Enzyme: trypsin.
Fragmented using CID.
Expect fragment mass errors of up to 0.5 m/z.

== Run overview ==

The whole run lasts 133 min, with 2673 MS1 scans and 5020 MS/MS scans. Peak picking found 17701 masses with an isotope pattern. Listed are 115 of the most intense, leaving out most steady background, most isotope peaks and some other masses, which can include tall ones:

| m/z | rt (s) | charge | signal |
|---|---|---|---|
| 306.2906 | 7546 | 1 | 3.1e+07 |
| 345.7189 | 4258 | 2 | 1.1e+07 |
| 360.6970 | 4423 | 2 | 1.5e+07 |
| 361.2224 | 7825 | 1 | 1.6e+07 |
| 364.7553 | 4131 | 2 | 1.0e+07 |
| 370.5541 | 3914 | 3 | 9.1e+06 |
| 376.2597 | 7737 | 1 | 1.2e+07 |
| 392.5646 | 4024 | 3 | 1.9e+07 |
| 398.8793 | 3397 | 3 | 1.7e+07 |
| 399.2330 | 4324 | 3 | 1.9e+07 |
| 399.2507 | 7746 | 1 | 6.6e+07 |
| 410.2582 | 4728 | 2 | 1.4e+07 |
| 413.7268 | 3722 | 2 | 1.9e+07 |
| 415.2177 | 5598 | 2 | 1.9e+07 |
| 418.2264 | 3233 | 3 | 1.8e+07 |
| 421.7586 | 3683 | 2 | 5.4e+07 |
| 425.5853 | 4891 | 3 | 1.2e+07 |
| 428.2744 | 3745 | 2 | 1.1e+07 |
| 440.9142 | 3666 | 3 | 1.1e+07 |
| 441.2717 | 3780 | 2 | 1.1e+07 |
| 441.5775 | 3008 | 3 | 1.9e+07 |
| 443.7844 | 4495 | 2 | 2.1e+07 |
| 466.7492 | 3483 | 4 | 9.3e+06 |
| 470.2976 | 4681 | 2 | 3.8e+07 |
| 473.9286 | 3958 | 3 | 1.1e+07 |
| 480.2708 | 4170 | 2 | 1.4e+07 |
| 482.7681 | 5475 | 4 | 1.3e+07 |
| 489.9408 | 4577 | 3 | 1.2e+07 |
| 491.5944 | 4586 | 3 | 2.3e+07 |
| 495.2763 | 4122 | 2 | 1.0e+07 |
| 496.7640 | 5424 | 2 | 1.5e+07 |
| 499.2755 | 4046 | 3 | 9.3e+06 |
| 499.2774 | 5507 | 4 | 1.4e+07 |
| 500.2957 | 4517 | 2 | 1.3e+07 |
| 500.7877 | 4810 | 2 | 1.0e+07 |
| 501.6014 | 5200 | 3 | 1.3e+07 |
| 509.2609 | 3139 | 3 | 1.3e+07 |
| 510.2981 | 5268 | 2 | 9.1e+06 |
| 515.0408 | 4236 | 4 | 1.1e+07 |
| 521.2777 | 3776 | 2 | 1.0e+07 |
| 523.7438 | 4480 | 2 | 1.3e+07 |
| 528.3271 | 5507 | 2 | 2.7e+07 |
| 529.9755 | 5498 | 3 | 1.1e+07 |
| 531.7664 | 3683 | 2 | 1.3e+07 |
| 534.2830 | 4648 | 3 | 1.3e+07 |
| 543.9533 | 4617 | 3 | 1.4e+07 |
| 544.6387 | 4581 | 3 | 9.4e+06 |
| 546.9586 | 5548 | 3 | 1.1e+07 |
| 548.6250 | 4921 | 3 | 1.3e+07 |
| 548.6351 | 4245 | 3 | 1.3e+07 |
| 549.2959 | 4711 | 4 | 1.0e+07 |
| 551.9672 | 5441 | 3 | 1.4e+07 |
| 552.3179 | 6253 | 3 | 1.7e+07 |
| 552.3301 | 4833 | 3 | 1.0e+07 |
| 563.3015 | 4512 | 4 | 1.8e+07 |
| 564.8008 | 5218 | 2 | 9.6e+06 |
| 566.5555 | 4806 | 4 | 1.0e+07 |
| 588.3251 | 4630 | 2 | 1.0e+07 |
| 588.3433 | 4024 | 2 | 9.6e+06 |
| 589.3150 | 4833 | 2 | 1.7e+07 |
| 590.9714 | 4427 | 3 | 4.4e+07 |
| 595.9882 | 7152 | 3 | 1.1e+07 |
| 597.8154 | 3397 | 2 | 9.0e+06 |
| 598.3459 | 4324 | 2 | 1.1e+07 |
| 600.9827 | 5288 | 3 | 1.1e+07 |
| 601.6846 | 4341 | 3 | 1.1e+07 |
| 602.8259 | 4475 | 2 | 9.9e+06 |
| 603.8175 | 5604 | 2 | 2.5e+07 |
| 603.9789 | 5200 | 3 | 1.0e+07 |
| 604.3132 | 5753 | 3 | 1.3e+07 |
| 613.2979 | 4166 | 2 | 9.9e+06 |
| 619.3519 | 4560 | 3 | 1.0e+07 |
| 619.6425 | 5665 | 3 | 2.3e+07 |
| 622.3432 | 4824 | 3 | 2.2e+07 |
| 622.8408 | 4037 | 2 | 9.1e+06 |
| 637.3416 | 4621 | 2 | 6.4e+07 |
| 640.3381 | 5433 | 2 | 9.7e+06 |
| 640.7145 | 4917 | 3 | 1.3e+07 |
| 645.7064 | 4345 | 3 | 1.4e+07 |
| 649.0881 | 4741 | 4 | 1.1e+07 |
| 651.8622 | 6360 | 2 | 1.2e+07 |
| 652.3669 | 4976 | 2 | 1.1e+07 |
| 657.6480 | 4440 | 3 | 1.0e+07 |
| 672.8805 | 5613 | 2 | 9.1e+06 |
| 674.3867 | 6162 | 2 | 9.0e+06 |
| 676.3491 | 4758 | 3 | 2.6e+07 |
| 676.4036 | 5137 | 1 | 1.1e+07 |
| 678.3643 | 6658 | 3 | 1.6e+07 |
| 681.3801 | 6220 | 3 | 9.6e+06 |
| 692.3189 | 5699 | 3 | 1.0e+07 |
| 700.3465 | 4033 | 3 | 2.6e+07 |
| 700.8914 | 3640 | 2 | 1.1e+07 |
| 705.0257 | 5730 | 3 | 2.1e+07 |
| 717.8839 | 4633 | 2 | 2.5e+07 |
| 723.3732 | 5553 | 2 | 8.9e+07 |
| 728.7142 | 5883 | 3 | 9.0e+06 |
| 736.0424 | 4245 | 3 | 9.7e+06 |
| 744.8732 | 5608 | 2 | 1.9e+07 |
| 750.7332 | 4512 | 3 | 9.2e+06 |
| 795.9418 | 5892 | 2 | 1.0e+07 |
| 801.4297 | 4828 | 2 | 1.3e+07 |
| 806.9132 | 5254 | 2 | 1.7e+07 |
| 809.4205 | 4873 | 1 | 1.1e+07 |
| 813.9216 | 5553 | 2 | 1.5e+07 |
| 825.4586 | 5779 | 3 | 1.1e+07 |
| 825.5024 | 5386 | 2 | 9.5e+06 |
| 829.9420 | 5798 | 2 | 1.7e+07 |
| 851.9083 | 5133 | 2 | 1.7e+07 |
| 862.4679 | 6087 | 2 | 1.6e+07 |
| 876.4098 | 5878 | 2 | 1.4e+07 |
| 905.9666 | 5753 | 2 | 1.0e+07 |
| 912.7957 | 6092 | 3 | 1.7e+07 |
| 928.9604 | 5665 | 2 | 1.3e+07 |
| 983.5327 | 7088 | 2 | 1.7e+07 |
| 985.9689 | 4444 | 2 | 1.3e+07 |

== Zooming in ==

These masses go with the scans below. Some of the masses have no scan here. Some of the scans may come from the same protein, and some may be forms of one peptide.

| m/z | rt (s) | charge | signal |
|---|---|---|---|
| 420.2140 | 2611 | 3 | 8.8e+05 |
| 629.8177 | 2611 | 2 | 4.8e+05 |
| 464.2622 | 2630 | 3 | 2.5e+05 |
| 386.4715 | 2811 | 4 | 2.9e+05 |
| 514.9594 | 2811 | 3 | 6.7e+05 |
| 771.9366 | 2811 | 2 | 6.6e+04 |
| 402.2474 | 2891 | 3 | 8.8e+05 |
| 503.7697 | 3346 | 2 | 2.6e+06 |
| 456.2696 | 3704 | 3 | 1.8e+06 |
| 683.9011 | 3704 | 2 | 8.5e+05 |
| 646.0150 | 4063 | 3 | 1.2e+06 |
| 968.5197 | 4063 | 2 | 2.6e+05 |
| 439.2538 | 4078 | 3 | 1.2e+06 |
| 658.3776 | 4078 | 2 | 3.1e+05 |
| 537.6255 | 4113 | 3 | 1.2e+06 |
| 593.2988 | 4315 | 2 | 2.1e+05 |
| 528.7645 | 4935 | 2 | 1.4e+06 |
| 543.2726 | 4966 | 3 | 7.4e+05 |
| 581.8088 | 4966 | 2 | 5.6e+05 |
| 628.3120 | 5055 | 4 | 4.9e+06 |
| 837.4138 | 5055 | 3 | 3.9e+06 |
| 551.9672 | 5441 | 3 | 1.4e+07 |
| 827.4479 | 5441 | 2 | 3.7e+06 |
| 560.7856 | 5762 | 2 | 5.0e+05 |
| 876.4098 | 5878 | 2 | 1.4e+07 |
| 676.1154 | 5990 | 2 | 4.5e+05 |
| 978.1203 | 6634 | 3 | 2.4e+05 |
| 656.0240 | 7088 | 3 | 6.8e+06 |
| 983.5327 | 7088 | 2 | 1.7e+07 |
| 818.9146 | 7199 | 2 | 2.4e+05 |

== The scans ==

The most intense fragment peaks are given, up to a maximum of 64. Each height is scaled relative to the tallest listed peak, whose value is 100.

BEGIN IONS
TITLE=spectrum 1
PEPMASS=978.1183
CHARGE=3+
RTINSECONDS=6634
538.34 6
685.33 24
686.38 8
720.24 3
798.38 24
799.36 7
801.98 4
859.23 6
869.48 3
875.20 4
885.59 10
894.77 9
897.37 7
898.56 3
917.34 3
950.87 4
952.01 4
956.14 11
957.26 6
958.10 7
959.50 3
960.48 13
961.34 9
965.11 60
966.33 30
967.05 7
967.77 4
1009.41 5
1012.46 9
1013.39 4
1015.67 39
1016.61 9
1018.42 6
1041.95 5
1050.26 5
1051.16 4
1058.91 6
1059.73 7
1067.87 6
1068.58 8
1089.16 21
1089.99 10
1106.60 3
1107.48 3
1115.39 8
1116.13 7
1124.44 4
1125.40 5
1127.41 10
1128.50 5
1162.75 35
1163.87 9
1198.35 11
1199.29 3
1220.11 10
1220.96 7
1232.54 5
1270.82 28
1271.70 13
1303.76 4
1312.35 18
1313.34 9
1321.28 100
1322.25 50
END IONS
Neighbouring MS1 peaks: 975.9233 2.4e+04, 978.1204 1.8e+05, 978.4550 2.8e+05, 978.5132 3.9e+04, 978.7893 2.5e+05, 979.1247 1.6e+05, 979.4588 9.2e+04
Ranked matches: {"YQTTDFFTPTRDFNADDVIFSFER": "very high, 99%"}
Fragment ions: 538.34 = y4, 685.33 = y5, 686.38 = y5 isotope, 798.38 = y6, 799.36 = y6 isotope, 894.77 = b15-H2O 2+ or b15-NH3 2+, 897.37 = y7, 898.56 = y7 isotope, 956.14 = y16-H2O 2+, 965.11 = y16 2+, 1012.46 = y8, 1013.39 = y8 isotope, 1015.67 = y17 2+, 1018.42 = b17 2+, 1067.87 = b18 2+, 1089.16 = y18 2+, 1124.44 = b19 2+, 1127.41 = y9, 1128.50 = y9 isotope, 1162.75 = y19 2+, 1198.35 = y10 or b20 2+, 1220.11 = y20 2+, 1270.82 = y21 2+, 1312.35 = y11 or y22-H2O 2+, 1321.28 = y22 2+

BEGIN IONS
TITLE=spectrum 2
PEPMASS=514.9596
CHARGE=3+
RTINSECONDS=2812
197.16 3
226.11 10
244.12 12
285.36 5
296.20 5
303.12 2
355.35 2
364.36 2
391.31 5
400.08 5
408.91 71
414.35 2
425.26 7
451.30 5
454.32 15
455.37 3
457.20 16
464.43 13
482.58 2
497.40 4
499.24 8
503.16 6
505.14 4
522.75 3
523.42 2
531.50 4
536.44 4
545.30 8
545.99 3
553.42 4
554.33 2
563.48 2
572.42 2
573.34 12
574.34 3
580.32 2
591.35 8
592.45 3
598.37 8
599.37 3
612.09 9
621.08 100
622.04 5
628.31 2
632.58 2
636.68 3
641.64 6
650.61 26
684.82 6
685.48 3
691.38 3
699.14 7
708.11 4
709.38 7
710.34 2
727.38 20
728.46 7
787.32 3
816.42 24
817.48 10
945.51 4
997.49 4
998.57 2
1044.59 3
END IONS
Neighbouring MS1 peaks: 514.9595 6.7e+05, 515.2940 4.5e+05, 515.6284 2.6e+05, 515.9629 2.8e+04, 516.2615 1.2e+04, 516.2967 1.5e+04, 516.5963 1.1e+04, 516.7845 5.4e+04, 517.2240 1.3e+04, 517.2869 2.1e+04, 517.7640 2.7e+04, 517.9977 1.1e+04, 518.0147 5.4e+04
Ranked matches: {"SSKPVVEPQHPLPK": "very high, 99%"}
Fragment ions: 226.11 = y2-H2O, 244.12 = y2, 296.20 = y5 2+, 303.12 = b3, 364.36 = b7 2+, 408.91 = y7 2+, 454.32 = y4, 455.37 = y4 isotope, 457.20 = y12 3+, 464.43 = y8-H2O 2+, 499.24 = b5, 522.75 = y9 2+, 545.30 = b10 2+, 572.42 = y10 2+, 573.34 = y5-H2O, 580.32 = b6-H2O, 591.35 = y5, 592.45 = y5 isotope, 598.37 = b6, 599.37 = b6 isotope, 612.09 = y11-H2O 2+, 621.08 = y11 2+, 650.61 = b12 2+, 684.82 = y12 2+, 709.38 = b7-H2O, 727.38 = b7, 816.42 = y7, 817.48 = y7 isotope, 945.51 = y8, 1044.59 = y9

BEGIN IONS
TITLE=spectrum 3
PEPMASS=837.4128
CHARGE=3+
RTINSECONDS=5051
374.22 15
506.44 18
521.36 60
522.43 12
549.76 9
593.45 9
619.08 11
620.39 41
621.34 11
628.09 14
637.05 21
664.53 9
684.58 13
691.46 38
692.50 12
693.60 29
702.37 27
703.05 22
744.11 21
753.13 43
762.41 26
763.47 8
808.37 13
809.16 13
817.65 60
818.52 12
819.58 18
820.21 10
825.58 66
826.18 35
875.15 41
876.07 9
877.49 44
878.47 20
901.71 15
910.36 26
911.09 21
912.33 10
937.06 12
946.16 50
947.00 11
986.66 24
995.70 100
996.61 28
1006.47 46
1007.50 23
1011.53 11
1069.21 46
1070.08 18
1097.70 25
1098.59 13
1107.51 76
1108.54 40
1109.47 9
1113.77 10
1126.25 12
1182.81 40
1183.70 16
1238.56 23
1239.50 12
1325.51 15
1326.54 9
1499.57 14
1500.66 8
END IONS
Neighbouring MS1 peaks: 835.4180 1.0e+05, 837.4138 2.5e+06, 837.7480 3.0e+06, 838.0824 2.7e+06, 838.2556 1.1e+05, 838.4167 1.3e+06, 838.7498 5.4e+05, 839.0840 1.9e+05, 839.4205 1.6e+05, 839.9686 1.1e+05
Ranked matches: {"HFKEPSSVVSSSMTEDAAVFGGLK": "very high, 99%"}
Fragment ions: 374.22 = y4, 506.44 = b9 2+, 521.36 = y5, 522.43 = y5 isotope, 549.76 = b10 2+, 593.45 = b11 2+, 620.39 = y6, 637.05 = b12 2+, 691.46 = y7, 692.50 = y7 isotope, 702.37 = b13 2+, 753.13 = b14 2+, 762.41 = y8, 763.47 = y8 isotope, 808.37 = b15-H2O 2+, 817.65 = b15 2+, 875.15 = b16 2+, 877.49 = y9, 878.47 = y9 isotope, 910.36 = b17 2+, 946.16 = b18 2+, 986.66 = b19-H2O 2+, 995.70 = b19 2+, 1006.47 = y10, 1007.50 = y10 isotope, 1011.53 = b9, 1069.21 = b20 2+, 1097.70 = b21 2+, 1107.51 = y11, 1108.54 = y11 isotope, 1113.77 = y22 2+, 1126.25 = b22 2+, 1182.81 = b23 2+, 1238.56 = y12, 1239.50 = y12 isotope, 1325.51 = y13, 1326.54 = y13 isotope, 1499.57 = y15, 1500.66 = y15 isotope

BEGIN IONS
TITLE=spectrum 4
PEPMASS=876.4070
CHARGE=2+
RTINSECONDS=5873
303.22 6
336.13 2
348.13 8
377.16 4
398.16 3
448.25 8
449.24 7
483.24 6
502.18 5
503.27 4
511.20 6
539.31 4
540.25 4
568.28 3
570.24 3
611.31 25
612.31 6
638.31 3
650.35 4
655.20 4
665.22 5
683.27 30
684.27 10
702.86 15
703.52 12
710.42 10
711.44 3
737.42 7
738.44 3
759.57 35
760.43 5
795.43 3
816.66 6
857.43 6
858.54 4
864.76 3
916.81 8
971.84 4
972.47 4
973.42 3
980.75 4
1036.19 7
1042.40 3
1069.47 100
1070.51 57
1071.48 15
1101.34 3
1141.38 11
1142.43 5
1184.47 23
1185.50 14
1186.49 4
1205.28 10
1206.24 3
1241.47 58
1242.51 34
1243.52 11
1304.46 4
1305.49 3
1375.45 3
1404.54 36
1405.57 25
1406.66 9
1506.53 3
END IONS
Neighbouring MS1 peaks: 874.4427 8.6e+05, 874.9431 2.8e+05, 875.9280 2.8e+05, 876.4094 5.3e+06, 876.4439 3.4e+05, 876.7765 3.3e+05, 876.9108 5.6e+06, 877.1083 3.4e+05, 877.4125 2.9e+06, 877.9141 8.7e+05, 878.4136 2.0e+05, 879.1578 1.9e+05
Ranked matches: {"YAIYGDPDFVYAMAR": "very high, 99%"}
Fragment ions: 348.13 = b3, 377.16 = y3, 448.25 = y4, 483.24 = a4, 511.20 = b4, 540.25 = a5, 568.28 = b5, 611.31 = y5, 612.31 = y5 isotope, 655.20 = a6, 665.22 = b6-H2O, 683.27 = b6, 684.27 = b6 isotope, 702.86 = y12 2+, 710.42 = y6, 711.44 = y6 isotope, 759.57 = y13 2+, 857.43 = y7, 858.54 = y7 isotope, 972.47 = y8, 973.42 = y8 isotope, 1042.40 = b9, 1069.47 = y9, 1070.51 = y9 isotope, 1141.38 = b10, 1142.43 = b10 isotope, 1184.47 = y10, 1185.50 = y10 isotope, 1241.47 = y11, 1242.51 = y11 isotope, 1304.46 = b11, 1305.49 = b11 isotope, 1375.45 = b12, 1404.54 = y12, 1405.57 = y12 isotope, 1506.53 = b13

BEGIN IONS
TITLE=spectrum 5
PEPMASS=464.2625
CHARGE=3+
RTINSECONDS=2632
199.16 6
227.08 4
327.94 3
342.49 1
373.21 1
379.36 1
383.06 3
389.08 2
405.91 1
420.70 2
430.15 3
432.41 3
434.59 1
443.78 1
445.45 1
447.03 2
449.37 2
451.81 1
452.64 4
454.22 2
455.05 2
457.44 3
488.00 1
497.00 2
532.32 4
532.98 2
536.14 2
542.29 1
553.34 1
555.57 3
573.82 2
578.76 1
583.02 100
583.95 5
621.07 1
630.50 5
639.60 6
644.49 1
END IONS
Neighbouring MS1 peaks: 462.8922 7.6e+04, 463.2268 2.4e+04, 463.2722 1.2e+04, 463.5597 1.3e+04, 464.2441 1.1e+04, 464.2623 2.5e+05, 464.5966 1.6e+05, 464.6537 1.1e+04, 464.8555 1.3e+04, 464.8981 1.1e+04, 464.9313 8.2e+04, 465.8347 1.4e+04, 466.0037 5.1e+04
Ranked matches: {"IITAETKAEMKR": "very high, 99%"}
Fragment ions: 199.16 = a2, 227.08 = b2, 432.41 = y7 2+, 532.32 = y9 2+, 583.02 = y10 2+, 639.60 = y11 2+

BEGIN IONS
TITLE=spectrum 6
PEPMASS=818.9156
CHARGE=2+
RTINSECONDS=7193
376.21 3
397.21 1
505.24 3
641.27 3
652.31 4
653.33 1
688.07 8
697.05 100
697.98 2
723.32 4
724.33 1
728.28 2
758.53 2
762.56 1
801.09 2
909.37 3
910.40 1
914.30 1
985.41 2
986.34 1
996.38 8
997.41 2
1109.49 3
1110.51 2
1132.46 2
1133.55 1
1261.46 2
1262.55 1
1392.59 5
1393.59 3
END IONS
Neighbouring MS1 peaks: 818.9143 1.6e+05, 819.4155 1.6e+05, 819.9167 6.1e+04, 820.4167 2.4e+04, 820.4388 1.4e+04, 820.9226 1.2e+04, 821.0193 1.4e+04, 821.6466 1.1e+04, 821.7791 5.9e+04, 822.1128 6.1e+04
Ranked matches: {"LMPWLSWAFETQK": "very high, 99%"}
Fragment ions: 376.21 = y3, 505.24 = y4, 641.27 = b5, 652.31 = y5, 653.33 = y5 isotope, 697.05 = y11 2+, 723.32 = y6, 724.33 = y6 isotope, 728.28 = b6, 909.37 = y7, 910.40 = y7 isotope, 985.41 = b8, 986.34 = b8 isotope, 996.38 = y8, 997.41 = y8 isotope, 1109.49 = y9, 1110.51 = y9 isotope, 1132.46 = b9, 1133.55 = b9 isotope, 1261.46 = b10, 1262.55 = b10 isotope, 1392.59 = y11, 1393.59 = y11 isotope

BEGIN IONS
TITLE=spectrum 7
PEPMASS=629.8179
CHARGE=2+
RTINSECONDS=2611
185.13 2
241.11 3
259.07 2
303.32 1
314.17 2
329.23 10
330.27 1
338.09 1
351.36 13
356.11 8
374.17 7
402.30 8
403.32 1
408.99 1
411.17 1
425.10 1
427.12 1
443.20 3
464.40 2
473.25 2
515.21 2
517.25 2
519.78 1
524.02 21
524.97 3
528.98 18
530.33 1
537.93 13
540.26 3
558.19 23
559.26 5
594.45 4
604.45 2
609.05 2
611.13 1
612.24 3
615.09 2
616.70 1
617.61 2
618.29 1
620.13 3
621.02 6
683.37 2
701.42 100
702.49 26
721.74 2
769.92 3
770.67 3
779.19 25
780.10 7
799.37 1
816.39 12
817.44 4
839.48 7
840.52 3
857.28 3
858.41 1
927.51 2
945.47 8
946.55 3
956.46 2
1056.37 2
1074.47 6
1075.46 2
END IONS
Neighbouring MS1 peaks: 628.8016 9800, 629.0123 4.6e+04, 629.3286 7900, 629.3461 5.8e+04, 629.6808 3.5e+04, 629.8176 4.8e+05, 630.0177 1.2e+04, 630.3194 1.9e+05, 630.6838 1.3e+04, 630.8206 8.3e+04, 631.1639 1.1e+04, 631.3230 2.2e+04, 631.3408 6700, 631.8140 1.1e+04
Ranked matches: {"ALEEDPSDVKR": "very high, 99%"}
Fragment ions: 314.17 = b3, 351.36 = y6 2+, 402.30 = y3, 403.32 = y3 isotope, 443.20 = b4, 517.25 = y4, 528.98 = y9-H2O 2+, 537.93 = y9 2+, 540.26 = b5-H2O, 558.19 = b5, 559.26 = b5 isotope, 594.45 = y10 2+, 621.02 = precursor-H2O 2+, 701.42 = y6, 702.49 = y6 isotope, 816.39 = y7, 817.44 = y7 isotope, 857.28 = b8, 858.41 = b8 isotope, 927.51 = y8-H2O, 945.47 = y8, 946.55 = y8 isotope, 956.46 = b9, 1074.47 = y9, 1075.46 = y9 isotope

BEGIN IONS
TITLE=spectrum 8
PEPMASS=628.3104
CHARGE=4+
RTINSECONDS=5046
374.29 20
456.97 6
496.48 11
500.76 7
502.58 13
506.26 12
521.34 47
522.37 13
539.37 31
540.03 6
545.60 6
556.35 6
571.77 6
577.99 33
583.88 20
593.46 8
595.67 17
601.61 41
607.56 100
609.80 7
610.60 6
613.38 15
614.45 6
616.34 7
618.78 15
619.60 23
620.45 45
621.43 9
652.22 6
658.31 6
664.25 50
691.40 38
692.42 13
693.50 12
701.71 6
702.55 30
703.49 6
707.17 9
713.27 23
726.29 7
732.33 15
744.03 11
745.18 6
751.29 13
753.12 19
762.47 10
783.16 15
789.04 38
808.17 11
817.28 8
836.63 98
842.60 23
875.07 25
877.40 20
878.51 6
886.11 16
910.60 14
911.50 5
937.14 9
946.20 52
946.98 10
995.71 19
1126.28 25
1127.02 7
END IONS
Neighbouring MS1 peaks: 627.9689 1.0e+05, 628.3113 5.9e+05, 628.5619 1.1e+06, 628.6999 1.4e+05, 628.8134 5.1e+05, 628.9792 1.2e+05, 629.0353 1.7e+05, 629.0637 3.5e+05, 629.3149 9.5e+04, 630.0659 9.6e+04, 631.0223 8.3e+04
Same neutral mass as scan 3, in a different charge state and at about the same time. Shared peaks include scan 3's b19 2+, b22 2+, y4, y5, y6, y7, y8 and y9.
Ranked matches: {"HFKEPSSVVSSSMTEDAAVFGGLK": "very high, 99%"}
Fragment ions: 374.29 = y4, 456.97 = b8 2+, 502.58 = b14 3+, 506.26 = b9 2+, 521.34 = y5, 522.37 = y5 isotope, 583.88 = b16 3+, 593.46 = b11 2+, 607.56 = b17 3+, 620.45 = y6, 621.43 = y6 isotope, 664.25 = b19 3+, 691.40 = y7, 692.42 = y7 isotope, 702.55 = b13 2+, 713.27 = b20 3+, 726.29 = b6, 732.33 = b21 3+, 744.03 = b14-H2O 2+, 751.29 = b22 3+, 753.12 = b14 2+, 762.47 = y8, 789.04 = b23 3+, 817.28 = b15 2+, 875.07 = b16 2+, 877.40 = y9, 878.51 = y9 isotope, 910.60 = b17 2+, 946.20 = b18 2+, 995.71 = b19 2+, 1126.28 = b22 2+

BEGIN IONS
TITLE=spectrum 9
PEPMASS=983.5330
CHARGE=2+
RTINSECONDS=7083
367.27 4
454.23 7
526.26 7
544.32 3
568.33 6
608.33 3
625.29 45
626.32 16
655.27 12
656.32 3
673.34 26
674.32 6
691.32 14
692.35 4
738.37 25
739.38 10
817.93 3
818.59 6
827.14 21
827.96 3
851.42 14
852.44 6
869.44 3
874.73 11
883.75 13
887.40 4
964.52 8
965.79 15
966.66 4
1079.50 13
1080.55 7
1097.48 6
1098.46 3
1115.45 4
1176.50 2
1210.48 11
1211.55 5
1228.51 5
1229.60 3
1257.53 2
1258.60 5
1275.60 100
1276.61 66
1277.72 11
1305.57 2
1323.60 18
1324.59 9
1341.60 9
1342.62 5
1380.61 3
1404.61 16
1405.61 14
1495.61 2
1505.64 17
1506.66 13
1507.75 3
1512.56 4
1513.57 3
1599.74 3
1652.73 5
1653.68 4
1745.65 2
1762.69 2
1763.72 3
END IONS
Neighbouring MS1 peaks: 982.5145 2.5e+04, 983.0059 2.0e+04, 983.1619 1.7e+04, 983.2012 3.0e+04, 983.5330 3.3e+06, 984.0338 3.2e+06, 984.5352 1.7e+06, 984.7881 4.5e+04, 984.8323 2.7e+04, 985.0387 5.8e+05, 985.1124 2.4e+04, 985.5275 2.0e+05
Ranked matches: {"SLLFTEPVDLLIGNSYGK": "very high, 99%"}
Fragment ions: 367.27 = y3, 454.23 = y4, 544.32 = b5-H2O, 568.33 = y5, 608.33 = y6-NH3, 625.29 = y6, 626.32 = y6 isotope, 673.34 = b6-H2O, 691.32 = b6, 692.35 = b6 isotope, 738.37 = y7, 739.38 = y7 isotope, 817.93 = y15-H2O 2+, 827.14 = y15 2+, 851.42 = y8, 852.44 = y8 isotope, 869.44 = b8-H2O, 883.75 = y16 2+, 887.40 = b8, 964.52 = y9, 1079.50 = y10, 1080.55 = y10 isotope, 1097.48 = b10-H2O, 1098.46 = b10-H2O isotope, 1115.45 = b10, 1210.48 = b11-H2O, 1211.55 = b11-H2O isotope, 1228.51 = b11, 1229.60 = b11 isotope, 1257.53 = y12-H2O, 1258.60 = y12-NH3, 1275.60 = y12, 1276.61 = y12 isotope, 1323.60 = b12-H2O, 1324.59 = b12-H2O isotope, 1341.60 = b12, 1342.62 = b12 isotope, 1404.61 = y13, 1405.61 = y13 isotope, 1505.64 = y14, 1506.66 = y14 isotope, 1599.74 = b15, 1652.73 = y15, 1653.68 = y15 isotope

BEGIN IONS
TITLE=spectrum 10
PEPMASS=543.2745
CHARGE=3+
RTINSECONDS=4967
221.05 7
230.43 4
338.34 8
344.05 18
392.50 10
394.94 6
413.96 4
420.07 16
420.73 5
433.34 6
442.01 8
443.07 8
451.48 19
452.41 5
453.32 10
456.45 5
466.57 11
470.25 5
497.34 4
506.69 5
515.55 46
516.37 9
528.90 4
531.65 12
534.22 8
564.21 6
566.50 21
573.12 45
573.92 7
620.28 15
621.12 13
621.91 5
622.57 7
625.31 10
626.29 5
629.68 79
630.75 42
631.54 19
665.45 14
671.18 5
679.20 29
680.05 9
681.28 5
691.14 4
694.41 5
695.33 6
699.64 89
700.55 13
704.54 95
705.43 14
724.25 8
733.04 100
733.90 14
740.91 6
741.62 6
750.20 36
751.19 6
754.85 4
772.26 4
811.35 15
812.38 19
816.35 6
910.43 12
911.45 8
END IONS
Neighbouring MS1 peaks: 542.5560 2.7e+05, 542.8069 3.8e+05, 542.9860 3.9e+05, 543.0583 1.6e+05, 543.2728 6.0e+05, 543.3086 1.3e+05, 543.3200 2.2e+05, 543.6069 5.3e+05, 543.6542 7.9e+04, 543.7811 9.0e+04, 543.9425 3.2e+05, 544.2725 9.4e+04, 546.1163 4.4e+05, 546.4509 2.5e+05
Ranked matches: {"YGFETVIEMDKAPK": "very high, 99%"}
Fragment ions: 221.05 = b2, 466.57 = y8 2+, 497.34 = b4, 515.55 = y9 2+, 566.50 = y10 2+, 704.54 = y12 2+, 733.04 = y13 2+

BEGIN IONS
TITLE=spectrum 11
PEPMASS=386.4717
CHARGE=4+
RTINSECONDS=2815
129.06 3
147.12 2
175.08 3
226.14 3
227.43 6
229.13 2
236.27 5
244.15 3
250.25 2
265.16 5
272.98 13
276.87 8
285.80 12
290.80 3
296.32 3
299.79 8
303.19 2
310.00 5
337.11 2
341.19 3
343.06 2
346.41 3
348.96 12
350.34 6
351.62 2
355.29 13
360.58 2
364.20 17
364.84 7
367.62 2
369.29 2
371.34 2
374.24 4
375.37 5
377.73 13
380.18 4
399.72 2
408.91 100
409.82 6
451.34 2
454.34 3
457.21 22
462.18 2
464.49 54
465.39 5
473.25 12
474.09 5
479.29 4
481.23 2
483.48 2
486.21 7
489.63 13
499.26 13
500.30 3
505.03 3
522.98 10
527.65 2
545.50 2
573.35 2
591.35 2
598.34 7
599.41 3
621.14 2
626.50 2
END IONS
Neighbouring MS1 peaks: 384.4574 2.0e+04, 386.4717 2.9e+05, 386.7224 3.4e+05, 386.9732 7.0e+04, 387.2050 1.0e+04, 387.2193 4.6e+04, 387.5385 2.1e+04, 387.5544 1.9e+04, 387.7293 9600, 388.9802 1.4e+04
The same neutral mass as scan 2, at another charge and at about the same time. Shared peaks include that scan's b5, b6, y2, y4, y5, y7 2+, y9 2+ and y12 3+.
Ranked matches: {"SSKPVVEPQHPLPK": "very high, 99%"}
Fragment ions: 175.08 = b2, 244.15 = y2, 272.98 = y7 3+, 299.79 = b6 2+, 348.96 = y9 3+, 355.29 = b7-H2O 2+, 364.20 = b7 2+ or b10 3+, 408.91 = y7 2+, 454.34 = y4, 457.21 = y12 3+, 464.49 = y8-H2O 2+, 473.25 = y8 2+, 499.26 = b5, 500.30 = b5 isotope, 522.98 = y9 2+, 591.35 = y5, 598.34 = b6, 599.41 = b6 isotope

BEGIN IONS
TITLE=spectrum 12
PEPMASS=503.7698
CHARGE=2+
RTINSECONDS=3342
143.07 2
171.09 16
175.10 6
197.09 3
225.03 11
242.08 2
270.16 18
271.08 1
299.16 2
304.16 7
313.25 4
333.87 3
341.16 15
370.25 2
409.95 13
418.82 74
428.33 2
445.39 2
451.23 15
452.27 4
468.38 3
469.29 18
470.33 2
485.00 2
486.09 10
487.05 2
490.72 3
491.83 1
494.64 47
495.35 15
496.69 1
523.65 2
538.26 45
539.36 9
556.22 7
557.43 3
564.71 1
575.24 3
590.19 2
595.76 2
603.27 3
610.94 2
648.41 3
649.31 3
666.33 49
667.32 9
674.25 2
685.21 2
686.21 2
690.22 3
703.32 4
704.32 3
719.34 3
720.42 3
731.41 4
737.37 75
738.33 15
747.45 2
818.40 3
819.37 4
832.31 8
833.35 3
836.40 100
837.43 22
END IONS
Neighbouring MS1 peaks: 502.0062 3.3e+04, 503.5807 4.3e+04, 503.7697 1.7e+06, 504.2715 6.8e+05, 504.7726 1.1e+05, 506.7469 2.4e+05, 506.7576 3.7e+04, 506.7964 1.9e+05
Ranked matches: {"AVVAQSFER": "very high, 99%"}
Fragment ions: 143.07 = a2, 171.09 = b2, 175.10 = y1, 270.16 = b3, 304.16 = y2, 313.25 = a4, 341.16 = b4, 418.82 = y7 2+, 451.23 = y3, 468.38 = y8 2+, 469.29 = b5, 470.33 = b5 isotope, 494.64 = precursor-H2O 2+, 538.26 = y4, 539.36 = y4 isotope, 556.22 = b6, 666.33 = y5, 667.32 = y5 isotope, 703.32 = b7, 719.34 = y6-H2O, 737.37 = y6, 738.33 = y6 isotope, 818.40 = y7-H2O, 819.37 = y7-NH3, 832.31 = b8, 833.35 = b8 isotope, 836.40 = y7, 837.43 = y7 isotope

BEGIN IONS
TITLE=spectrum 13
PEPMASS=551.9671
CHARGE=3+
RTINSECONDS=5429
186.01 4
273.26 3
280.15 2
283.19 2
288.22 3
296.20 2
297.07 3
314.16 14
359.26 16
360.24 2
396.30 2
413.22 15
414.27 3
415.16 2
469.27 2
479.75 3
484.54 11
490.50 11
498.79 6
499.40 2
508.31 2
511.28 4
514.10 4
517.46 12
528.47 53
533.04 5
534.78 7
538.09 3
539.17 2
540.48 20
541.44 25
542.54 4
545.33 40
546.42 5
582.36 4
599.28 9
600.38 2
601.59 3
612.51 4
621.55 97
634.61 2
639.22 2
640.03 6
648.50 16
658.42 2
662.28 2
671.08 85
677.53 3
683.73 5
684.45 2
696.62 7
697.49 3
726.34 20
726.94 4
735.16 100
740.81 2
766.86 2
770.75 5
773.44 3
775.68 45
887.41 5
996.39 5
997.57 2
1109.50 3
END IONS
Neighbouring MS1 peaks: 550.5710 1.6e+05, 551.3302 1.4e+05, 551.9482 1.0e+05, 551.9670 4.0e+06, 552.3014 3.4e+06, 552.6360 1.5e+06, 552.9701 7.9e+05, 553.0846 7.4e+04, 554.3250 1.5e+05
Ranked matches: {"NAQVWPGKDLWALR": "very high, 99%"}
Fragment ions: 186.01 = b2, 273.26 = y4 2+, 288.22 = y2, 314.16 = b3, 359.26 = y3, 360.24 = y3 isotope, 413.22 = b4, 414.27 = b4 isotope, 479.75 = y8 2+, 490.50 = y12 3+ or b9-NH3 2+, 498.79 = b9 2+, 528.47 = y9 2+, 545.33 = y4, 546.42 = y4 isotope, 582.36 = b5-NH3, 599.28 = b5, 600.38 = b5 isotope, 621.55 = y10 2+, 648.50 = b11 2+, 658.42 = y5, 671.08 = y11 2+, 726.34 = y12-NH3 2+ or y12-H2O 2+, 735.16 = y12 2+, 773.44 = y6, 996.39 = b9, 997.57 = b9 isotope, 1109.50 = b10

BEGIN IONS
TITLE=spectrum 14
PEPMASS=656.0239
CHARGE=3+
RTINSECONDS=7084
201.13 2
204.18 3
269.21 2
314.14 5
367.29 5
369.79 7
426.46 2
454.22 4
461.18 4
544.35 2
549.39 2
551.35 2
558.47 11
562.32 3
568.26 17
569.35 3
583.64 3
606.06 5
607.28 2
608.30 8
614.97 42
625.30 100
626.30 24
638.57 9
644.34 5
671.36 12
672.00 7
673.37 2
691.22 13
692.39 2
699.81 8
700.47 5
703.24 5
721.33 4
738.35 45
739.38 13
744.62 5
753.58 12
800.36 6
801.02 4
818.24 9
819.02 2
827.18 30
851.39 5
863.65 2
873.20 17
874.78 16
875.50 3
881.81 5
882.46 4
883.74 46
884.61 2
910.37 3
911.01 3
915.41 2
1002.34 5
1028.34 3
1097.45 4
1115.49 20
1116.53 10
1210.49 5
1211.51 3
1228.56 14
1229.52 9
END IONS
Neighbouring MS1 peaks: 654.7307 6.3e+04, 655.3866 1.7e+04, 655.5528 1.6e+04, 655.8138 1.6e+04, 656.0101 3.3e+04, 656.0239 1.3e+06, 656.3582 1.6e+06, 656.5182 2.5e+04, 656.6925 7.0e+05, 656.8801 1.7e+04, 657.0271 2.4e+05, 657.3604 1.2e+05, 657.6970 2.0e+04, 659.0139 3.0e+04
The same neutral mass as scan 9, at another charge and at about the same time. Shared peaks include that scan's y3, y4, y5, y6, y7, y8, y15 2+ and y16 2+.
Ranked matches: {"SLLFTEPVDLLIGNSYGK": "very high, 99%"}
Fragment ions: 201.13 = b2, 204.18 = y2, 314.14 = b3, 367.29 = y3, 369.79 = y7 2+, 454.22 = y4, 461.18 = b4, 549.39 = b10-H2O 2+, 558.47 = b10 2+, 562.32 = b5, 568.26 = y5, 569.35 = y5 isotope, 608.30 = y6-NH3, 614.97 = b11 2+, 625.30 = y6, 626.30 = y6 isotope, 638.57 = y12 2+, 671.36 = b12 2+, 673.37 = b6-H2O, 691.22 = b6, 692.39 = b6 isotope, 699.81 = b13 2+, 721.33 = y7-NH3, 738.35 = y7, 739.38 = y7 isotope, 753.58 = y14 2+, 800.36 = b15 2+, 818.24 = y15-H2O 2+ or y15-NH3 2+, 827.18 = y15 2+, 851.39 = y8, 873.20 = b16-H2O 2+, 874.78 = y16-H2O 2+ or y16-NH3 2+, 883.74 = y16 2+, 1002.34 = b9, 1115.49 = b10, 1116.53 = b10 isotope, 1228.56 = b11, 1229.52 = b11 isotope

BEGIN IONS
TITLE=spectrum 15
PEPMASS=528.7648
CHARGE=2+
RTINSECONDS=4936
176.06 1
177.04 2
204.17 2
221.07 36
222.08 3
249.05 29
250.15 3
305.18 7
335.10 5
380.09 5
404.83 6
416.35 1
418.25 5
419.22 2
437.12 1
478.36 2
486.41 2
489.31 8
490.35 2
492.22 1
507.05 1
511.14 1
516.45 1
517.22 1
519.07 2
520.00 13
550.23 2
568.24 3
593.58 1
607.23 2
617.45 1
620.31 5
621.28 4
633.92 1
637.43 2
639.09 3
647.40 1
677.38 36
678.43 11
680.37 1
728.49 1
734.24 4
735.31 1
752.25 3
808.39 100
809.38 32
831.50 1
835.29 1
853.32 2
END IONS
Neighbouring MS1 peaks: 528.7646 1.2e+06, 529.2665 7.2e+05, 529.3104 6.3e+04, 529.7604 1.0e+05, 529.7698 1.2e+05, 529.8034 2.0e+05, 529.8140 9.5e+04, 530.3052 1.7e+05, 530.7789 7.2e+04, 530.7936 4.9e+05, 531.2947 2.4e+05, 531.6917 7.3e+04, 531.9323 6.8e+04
Ranked matches: {"TFMGMALTGK": "very high, 99%"}
Fragment ions: 221.07 = a2, 249.05 = b2, 305.18 = y3, 380.09 = b3, 404.83 = y8 2+, 418.25 = y4, 489.31 = y5, 490.35 = y5 isotope, 520.00 = precursor-H2O 2+, 550.23 = b5-H2O, 568.24 = b5, 620.31 = y6, 677.38 = y7, 678.43 = y7 isotope, 734.24 = b7-H2O, 735.31 = b7-H2O isotope, 752.25 = b7, 808.39 = y8, 809.38 = y8 isotope

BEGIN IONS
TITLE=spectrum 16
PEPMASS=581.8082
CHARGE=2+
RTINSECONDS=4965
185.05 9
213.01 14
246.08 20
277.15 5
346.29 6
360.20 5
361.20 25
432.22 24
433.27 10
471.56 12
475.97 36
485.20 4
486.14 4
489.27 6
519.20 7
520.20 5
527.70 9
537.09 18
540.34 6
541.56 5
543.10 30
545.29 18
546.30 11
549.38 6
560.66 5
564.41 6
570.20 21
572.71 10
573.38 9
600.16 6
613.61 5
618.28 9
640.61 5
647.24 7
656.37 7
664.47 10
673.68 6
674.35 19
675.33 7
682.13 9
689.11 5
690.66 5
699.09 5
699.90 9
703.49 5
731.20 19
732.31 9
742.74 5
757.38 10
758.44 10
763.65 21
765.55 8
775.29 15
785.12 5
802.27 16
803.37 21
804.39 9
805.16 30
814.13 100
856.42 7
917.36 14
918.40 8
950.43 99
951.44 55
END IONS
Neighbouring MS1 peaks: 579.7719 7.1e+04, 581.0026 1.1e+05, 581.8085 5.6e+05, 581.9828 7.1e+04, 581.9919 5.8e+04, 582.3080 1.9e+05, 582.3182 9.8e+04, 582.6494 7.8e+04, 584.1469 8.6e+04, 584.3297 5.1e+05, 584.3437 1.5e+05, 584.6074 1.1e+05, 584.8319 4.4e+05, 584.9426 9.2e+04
Ranked matches: {"IVFEELADAR": "very high, 99%"}
Fragment ions: 185.05 = a2, 213.01 = b2, 246.08 = y2, 360.20 = b3, 361.20 = y3, 432.22 = y4, 433.27 = y4 isotope, 475.97 = y8 2+, 489.27 = b4, 545.29 = y5, 572.71 = precursor-H2O 2+, 618.28 = b5, 656.37 = y6-H2O, 674.35 = y6, 675.33 = y6 isotope, 802.27 = b7, 803.37 = y7, 804.39 = y7 isotope, 917.36 = b8, 918.40 = b8 isotope, 950.43 = y8, 951.44 = y8 isotope

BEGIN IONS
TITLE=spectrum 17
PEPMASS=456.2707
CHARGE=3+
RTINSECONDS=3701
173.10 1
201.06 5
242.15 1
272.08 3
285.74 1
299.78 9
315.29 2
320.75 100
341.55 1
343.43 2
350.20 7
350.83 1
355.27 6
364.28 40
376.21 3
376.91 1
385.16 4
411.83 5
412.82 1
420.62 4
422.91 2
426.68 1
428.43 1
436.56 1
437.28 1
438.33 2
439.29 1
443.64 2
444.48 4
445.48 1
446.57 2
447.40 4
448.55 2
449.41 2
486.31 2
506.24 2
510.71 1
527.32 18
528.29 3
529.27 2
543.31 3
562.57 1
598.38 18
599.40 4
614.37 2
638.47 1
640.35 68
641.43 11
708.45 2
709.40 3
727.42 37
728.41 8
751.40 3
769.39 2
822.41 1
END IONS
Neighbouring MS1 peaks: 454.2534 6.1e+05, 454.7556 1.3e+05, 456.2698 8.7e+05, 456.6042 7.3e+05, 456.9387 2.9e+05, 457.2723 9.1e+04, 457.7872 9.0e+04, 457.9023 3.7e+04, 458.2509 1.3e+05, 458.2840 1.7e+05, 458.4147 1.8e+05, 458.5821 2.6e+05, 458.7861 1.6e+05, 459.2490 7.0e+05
Ranked matches: {"KITIAAEPVEAPK": "very high, 99%"}
Fragment ions: 272.08 = y5 2+, 299.78 = b6 2+, 320.75 = y6 2+, 355.27 = b7-H2O 2+, 364.28 = b7 2+, 376.21 = y7-H2O 2+, 385.16 = y7 2+, 411.83 = y8-H2O 2+, 420.62 = y8 2+, 447.40 = y9-H2O 2+, 527.32 = b5, 528.29 = b5 isotope, 543.31 = y5, 598.38 = b6, 599.40 = b6 isotope, 640.35 = y6, 641.43 = y6 isotope, 709.40 = b7-H2O, 727.42 = b7, 728.41 = b7 isotope, 751.40 = y7-H2O

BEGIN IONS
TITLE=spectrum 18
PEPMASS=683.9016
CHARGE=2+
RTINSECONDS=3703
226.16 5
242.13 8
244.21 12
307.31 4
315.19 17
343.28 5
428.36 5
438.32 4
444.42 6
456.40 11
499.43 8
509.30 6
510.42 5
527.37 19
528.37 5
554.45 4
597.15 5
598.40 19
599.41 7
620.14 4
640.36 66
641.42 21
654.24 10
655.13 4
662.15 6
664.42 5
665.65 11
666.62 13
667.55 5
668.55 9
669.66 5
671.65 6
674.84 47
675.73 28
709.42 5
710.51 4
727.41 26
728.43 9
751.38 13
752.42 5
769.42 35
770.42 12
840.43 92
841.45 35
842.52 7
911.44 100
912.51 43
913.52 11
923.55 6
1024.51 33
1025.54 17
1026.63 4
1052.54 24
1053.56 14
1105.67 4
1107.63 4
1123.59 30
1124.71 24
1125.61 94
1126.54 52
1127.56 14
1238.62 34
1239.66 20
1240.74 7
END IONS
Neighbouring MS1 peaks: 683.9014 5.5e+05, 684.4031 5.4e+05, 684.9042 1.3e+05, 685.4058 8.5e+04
The same neutral mass as scan 17, in a different charge state and at about the same time. The peaks in common include scan 17's b5, b6, b7 and y6.
Ranked matches: {"KITIAAEPVEAPK": "very high, 99%"}
Fragment ions: 226.16 = y2-H2O, 242.13 = b2, 244.21 = y2, 315.19 = y3 or a3, 343.28 = b3, 428.36 = a4, 438.32 = b4-H2O, 444.42 = y4, 456.40 = b4 or y9 2+, 499.43 = a5, 509.30 = b5-H2O, 527.37 = b5, 528.37 = b5 isotope, 598.40 = b6, 599.41 = b6 isotope, 640.36 = y6, 641.42 = y6 isotope, 674.84 = precursor-H2O 2+, 709.42 = b7-H2O, 727.41 = b7, 728.43 = b7 isotope, 751.38 = y7-H2O, 769.42 = y7, 770.42 = y7 isotope, 840.43 = y8, 841.45 = y8 isotope, 911.44 = y9, 912.51 = y9 isotope, 923.55 = b9, 1024.51 = y10, 1025.54 = y10 isotope, 1052.54 = b10, 1053.56 = b10 isotope, 1105.67 = b11-H2O, 1107.63 = y11-H2O, 1123.59 = b11, 1124.71 = b11 isotope, 1125.61 = y11, 1126.54 = y11 isotope, 1238.62 = y12, 1239.66 = y12 isotope

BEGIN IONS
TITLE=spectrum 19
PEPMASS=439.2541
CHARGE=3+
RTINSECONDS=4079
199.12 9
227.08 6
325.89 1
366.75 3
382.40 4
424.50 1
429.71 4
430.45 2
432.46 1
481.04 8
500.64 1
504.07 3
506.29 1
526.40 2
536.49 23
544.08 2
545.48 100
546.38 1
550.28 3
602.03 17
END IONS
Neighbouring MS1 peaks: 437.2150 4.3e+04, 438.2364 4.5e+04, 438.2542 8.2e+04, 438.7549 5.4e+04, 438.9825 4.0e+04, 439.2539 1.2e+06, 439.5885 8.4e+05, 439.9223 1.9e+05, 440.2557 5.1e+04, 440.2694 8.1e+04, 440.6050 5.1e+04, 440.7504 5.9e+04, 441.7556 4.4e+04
Ranked matches: {"IIEIDLNKTEK": "very high, 99%"}
Fragment ions: 199.12 = a2, 227.08 = b2, 366.75 = y6 2+, 481.04 = y8 2+, 536.49 = y9-H2O 2+, 545.48 = y9 2+, 602.03 = y10 2+

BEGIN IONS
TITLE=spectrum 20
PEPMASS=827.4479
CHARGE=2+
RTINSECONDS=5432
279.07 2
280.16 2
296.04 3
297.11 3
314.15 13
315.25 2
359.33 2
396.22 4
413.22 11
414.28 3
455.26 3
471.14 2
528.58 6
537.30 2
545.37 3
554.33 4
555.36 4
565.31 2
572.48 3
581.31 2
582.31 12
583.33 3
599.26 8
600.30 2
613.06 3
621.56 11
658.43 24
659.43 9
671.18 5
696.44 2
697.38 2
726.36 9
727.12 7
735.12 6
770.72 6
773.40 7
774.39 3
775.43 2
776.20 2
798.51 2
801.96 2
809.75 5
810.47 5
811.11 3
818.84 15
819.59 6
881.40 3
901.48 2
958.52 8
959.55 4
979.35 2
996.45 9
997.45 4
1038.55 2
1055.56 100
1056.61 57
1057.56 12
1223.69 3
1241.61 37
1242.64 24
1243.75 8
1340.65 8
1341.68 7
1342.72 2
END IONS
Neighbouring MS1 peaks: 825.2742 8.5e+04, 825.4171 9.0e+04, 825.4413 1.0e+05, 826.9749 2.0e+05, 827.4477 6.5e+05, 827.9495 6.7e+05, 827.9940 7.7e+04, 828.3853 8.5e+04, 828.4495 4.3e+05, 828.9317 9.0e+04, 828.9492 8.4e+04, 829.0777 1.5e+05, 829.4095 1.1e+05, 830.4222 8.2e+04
Same neutral mass as scan 13, in a different charge state and at about the same time. The peaks in common include that scan's b3, b4, b5, b9, y4, y5, y6 and y10 2+.
Ranked matches: {"NAQVWPGKDLWALR": "very high, 99%"}
Fragment ions: 296.04 = b3-H2O, 297.11 = b3-NH3, 314.15 = b3, 396.22 = b4-NH3, 413.22 = b4, 414.28 = b4 isotope, 545.37 = y4, 581.31 = b5-H2O, 582.31 = b5-NH3, 583.33 = b5-NH3 isotope, 599.26 = b5, 600.30 = b5 isotope, 621.56 = y10 2+, 658.43 = y5, 659.43 = y5 isotope, 726.36 = y12-H2O 2+ or y12-NH3 2+, 773.40 = y6, 774.39 = y6 isotope, 881.40 = b8, 901.48 = y7, 958.52 = y8, 959.55 = y8 isotope, 979.35 = b9-NH3, 996.45 = b9, 997.45 = b9 isotope, 1038.55 = y9-NH3, 1055.56 = y9, 1056.61 = y9 isotope, 1223.69 = y10-H2O, 1241.61 = y10, 1242.64 = y10 isotope, 1340.65 = y11, 1341.68 = y11 isotope

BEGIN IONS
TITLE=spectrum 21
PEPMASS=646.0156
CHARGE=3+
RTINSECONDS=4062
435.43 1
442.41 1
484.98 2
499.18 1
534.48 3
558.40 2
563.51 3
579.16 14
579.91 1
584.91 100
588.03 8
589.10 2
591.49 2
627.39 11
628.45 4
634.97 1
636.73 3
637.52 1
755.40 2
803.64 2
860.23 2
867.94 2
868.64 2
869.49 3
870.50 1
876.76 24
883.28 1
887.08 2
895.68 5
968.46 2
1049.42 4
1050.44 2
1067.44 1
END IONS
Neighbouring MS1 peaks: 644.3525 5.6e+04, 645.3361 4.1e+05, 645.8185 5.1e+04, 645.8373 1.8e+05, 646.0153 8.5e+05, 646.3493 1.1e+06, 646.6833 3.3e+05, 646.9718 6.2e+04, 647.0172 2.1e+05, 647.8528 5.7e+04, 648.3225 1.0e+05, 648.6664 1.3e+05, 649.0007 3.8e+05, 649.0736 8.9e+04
Ranked matches: {"LAPQKDWEVNQPAQLAK": "very high, 99%"}
Fragment ions: 534.48 = b9 2+, 584.91 = y15 3+, 627.39 = y6, 628.45 = y6 isotope, 755.40 = y7, 860.23 = b15 2+, 869.49 = y8, 870.50 = y8 isotope, 876.76 = y15 2+, 895.68 = b16 2+

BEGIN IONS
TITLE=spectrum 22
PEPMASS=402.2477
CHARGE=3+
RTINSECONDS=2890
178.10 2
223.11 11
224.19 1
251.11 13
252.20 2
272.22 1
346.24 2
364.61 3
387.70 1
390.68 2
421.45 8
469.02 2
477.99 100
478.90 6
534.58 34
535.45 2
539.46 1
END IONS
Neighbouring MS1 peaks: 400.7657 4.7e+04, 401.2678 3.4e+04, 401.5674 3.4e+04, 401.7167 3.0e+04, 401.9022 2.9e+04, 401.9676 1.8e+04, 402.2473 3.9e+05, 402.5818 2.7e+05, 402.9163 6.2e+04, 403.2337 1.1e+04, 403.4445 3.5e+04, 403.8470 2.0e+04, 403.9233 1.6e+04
Ranked matches: {"HIIIATGARPR": "high, 90%"}
Fragment ions: 223.11 = a2, 251.11 = b2, 272.22 = y2, 346.24 = b3-H2O, 364.61 = y7 2+, 421.45 = y8 2+, 469.02 = y9-H2O 2+, 477.99 = y9 2+, 534.58 = y10 2+

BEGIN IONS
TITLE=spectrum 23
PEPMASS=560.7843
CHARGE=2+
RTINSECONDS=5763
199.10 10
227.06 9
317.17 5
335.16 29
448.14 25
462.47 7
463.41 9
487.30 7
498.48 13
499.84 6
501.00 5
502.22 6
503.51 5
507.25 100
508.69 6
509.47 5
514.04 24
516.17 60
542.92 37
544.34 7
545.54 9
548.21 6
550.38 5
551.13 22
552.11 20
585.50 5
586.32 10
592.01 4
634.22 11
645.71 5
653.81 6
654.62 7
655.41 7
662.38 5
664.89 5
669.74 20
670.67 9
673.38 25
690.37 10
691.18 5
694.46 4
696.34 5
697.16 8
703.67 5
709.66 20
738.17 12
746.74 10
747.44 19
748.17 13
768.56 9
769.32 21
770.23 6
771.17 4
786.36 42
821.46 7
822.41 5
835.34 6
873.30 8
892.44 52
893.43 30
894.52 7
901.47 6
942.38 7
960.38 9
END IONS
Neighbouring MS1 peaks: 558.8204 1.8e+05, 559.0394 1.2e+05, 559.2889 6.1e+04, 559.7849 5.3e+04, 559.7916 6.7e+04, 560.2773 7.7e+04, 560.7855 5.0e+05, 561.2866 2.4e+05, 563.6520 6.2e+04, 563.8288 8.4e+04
Ranked matches: {"TALSNWISSAA": "very high, 99%"}
Fragment ions: 317.17 = y4-H2O, 335.16 = y4, 448.14 = y5, 487.30 = b5, 634.22 = y6, 673.38 = b6, 748.17 = y7, 769.32 = b7-NH3, 770.23 = b7-NH3 isotope, 786.36 = b7, 835.34 = y8, 873.30 = b8, 942.38 = b9-H2O, 960.38 = b9

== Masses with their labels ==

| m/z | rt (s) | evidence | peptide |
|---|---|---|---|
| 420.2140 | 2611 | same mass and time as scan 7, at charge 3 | ALEEDPSDVKR |
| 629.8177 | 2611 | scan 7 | ALEEDPSDVKR |
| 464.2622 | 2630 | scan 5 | IITAETKAEMKR |
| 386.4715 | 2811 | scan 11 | SSKPVVEPQHPLPK |
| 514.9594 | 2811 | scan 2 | SSKPVVEPQHPLPK |
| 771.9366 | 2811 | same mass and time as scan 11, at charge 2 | SSKPVVEPQHPLPK |
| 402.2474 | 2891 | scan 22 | HIIIATGARPR |
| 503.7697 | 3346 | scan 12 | AVVAQSFER |
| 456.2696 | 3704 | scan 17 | KITIAAEPVEAPK |
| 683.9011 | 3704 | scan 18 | KITIAAEPVEAPK |
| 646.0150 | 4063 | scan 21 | LAPQKDWEVNQPAQLAK |
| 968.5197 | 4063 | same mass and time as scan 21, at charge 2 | LAPQKDWEVNQPAQLAK |
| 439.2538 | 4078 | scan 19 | IIEIDLNKTEK |
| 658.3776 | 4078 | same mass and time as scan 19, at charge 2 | IIEIDLNKTEK |
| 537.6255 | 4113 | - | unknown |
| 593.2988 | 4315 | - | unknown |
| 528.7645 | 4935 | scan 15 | TFMGMALTGK |
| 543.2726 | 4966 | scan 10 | YGFETVIEMDKAPK |
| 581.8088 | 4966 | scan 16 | IVFEELADAR |
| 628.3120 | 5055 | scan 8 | HFKEPSSVVSSSMTEDAAVFGGLK |
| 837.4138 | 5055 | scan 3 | HFKEPSSVVSSSMTEDAAVFGGLK |
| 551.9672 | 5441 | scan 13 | NAQVWPGKDLWALR |
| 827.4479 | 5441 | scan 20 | NAQVWPGKDLWALR |
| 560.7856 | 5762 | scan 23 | TALSNWISSAA |
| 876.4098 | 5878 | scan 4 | YAIYGDPDFVYAMAR |
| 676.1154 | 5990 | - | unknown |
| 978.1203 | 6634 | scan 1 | YQTTDFFTPTRDFNADDVIFSFER |
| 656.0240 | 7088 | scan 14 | SLLFTEPVDLLIGNSYGK |
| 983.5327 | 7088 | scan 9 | SLLFTEPVDLLIGNSYGK |
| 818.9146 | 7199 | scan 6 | LMPWLSWAFETQK |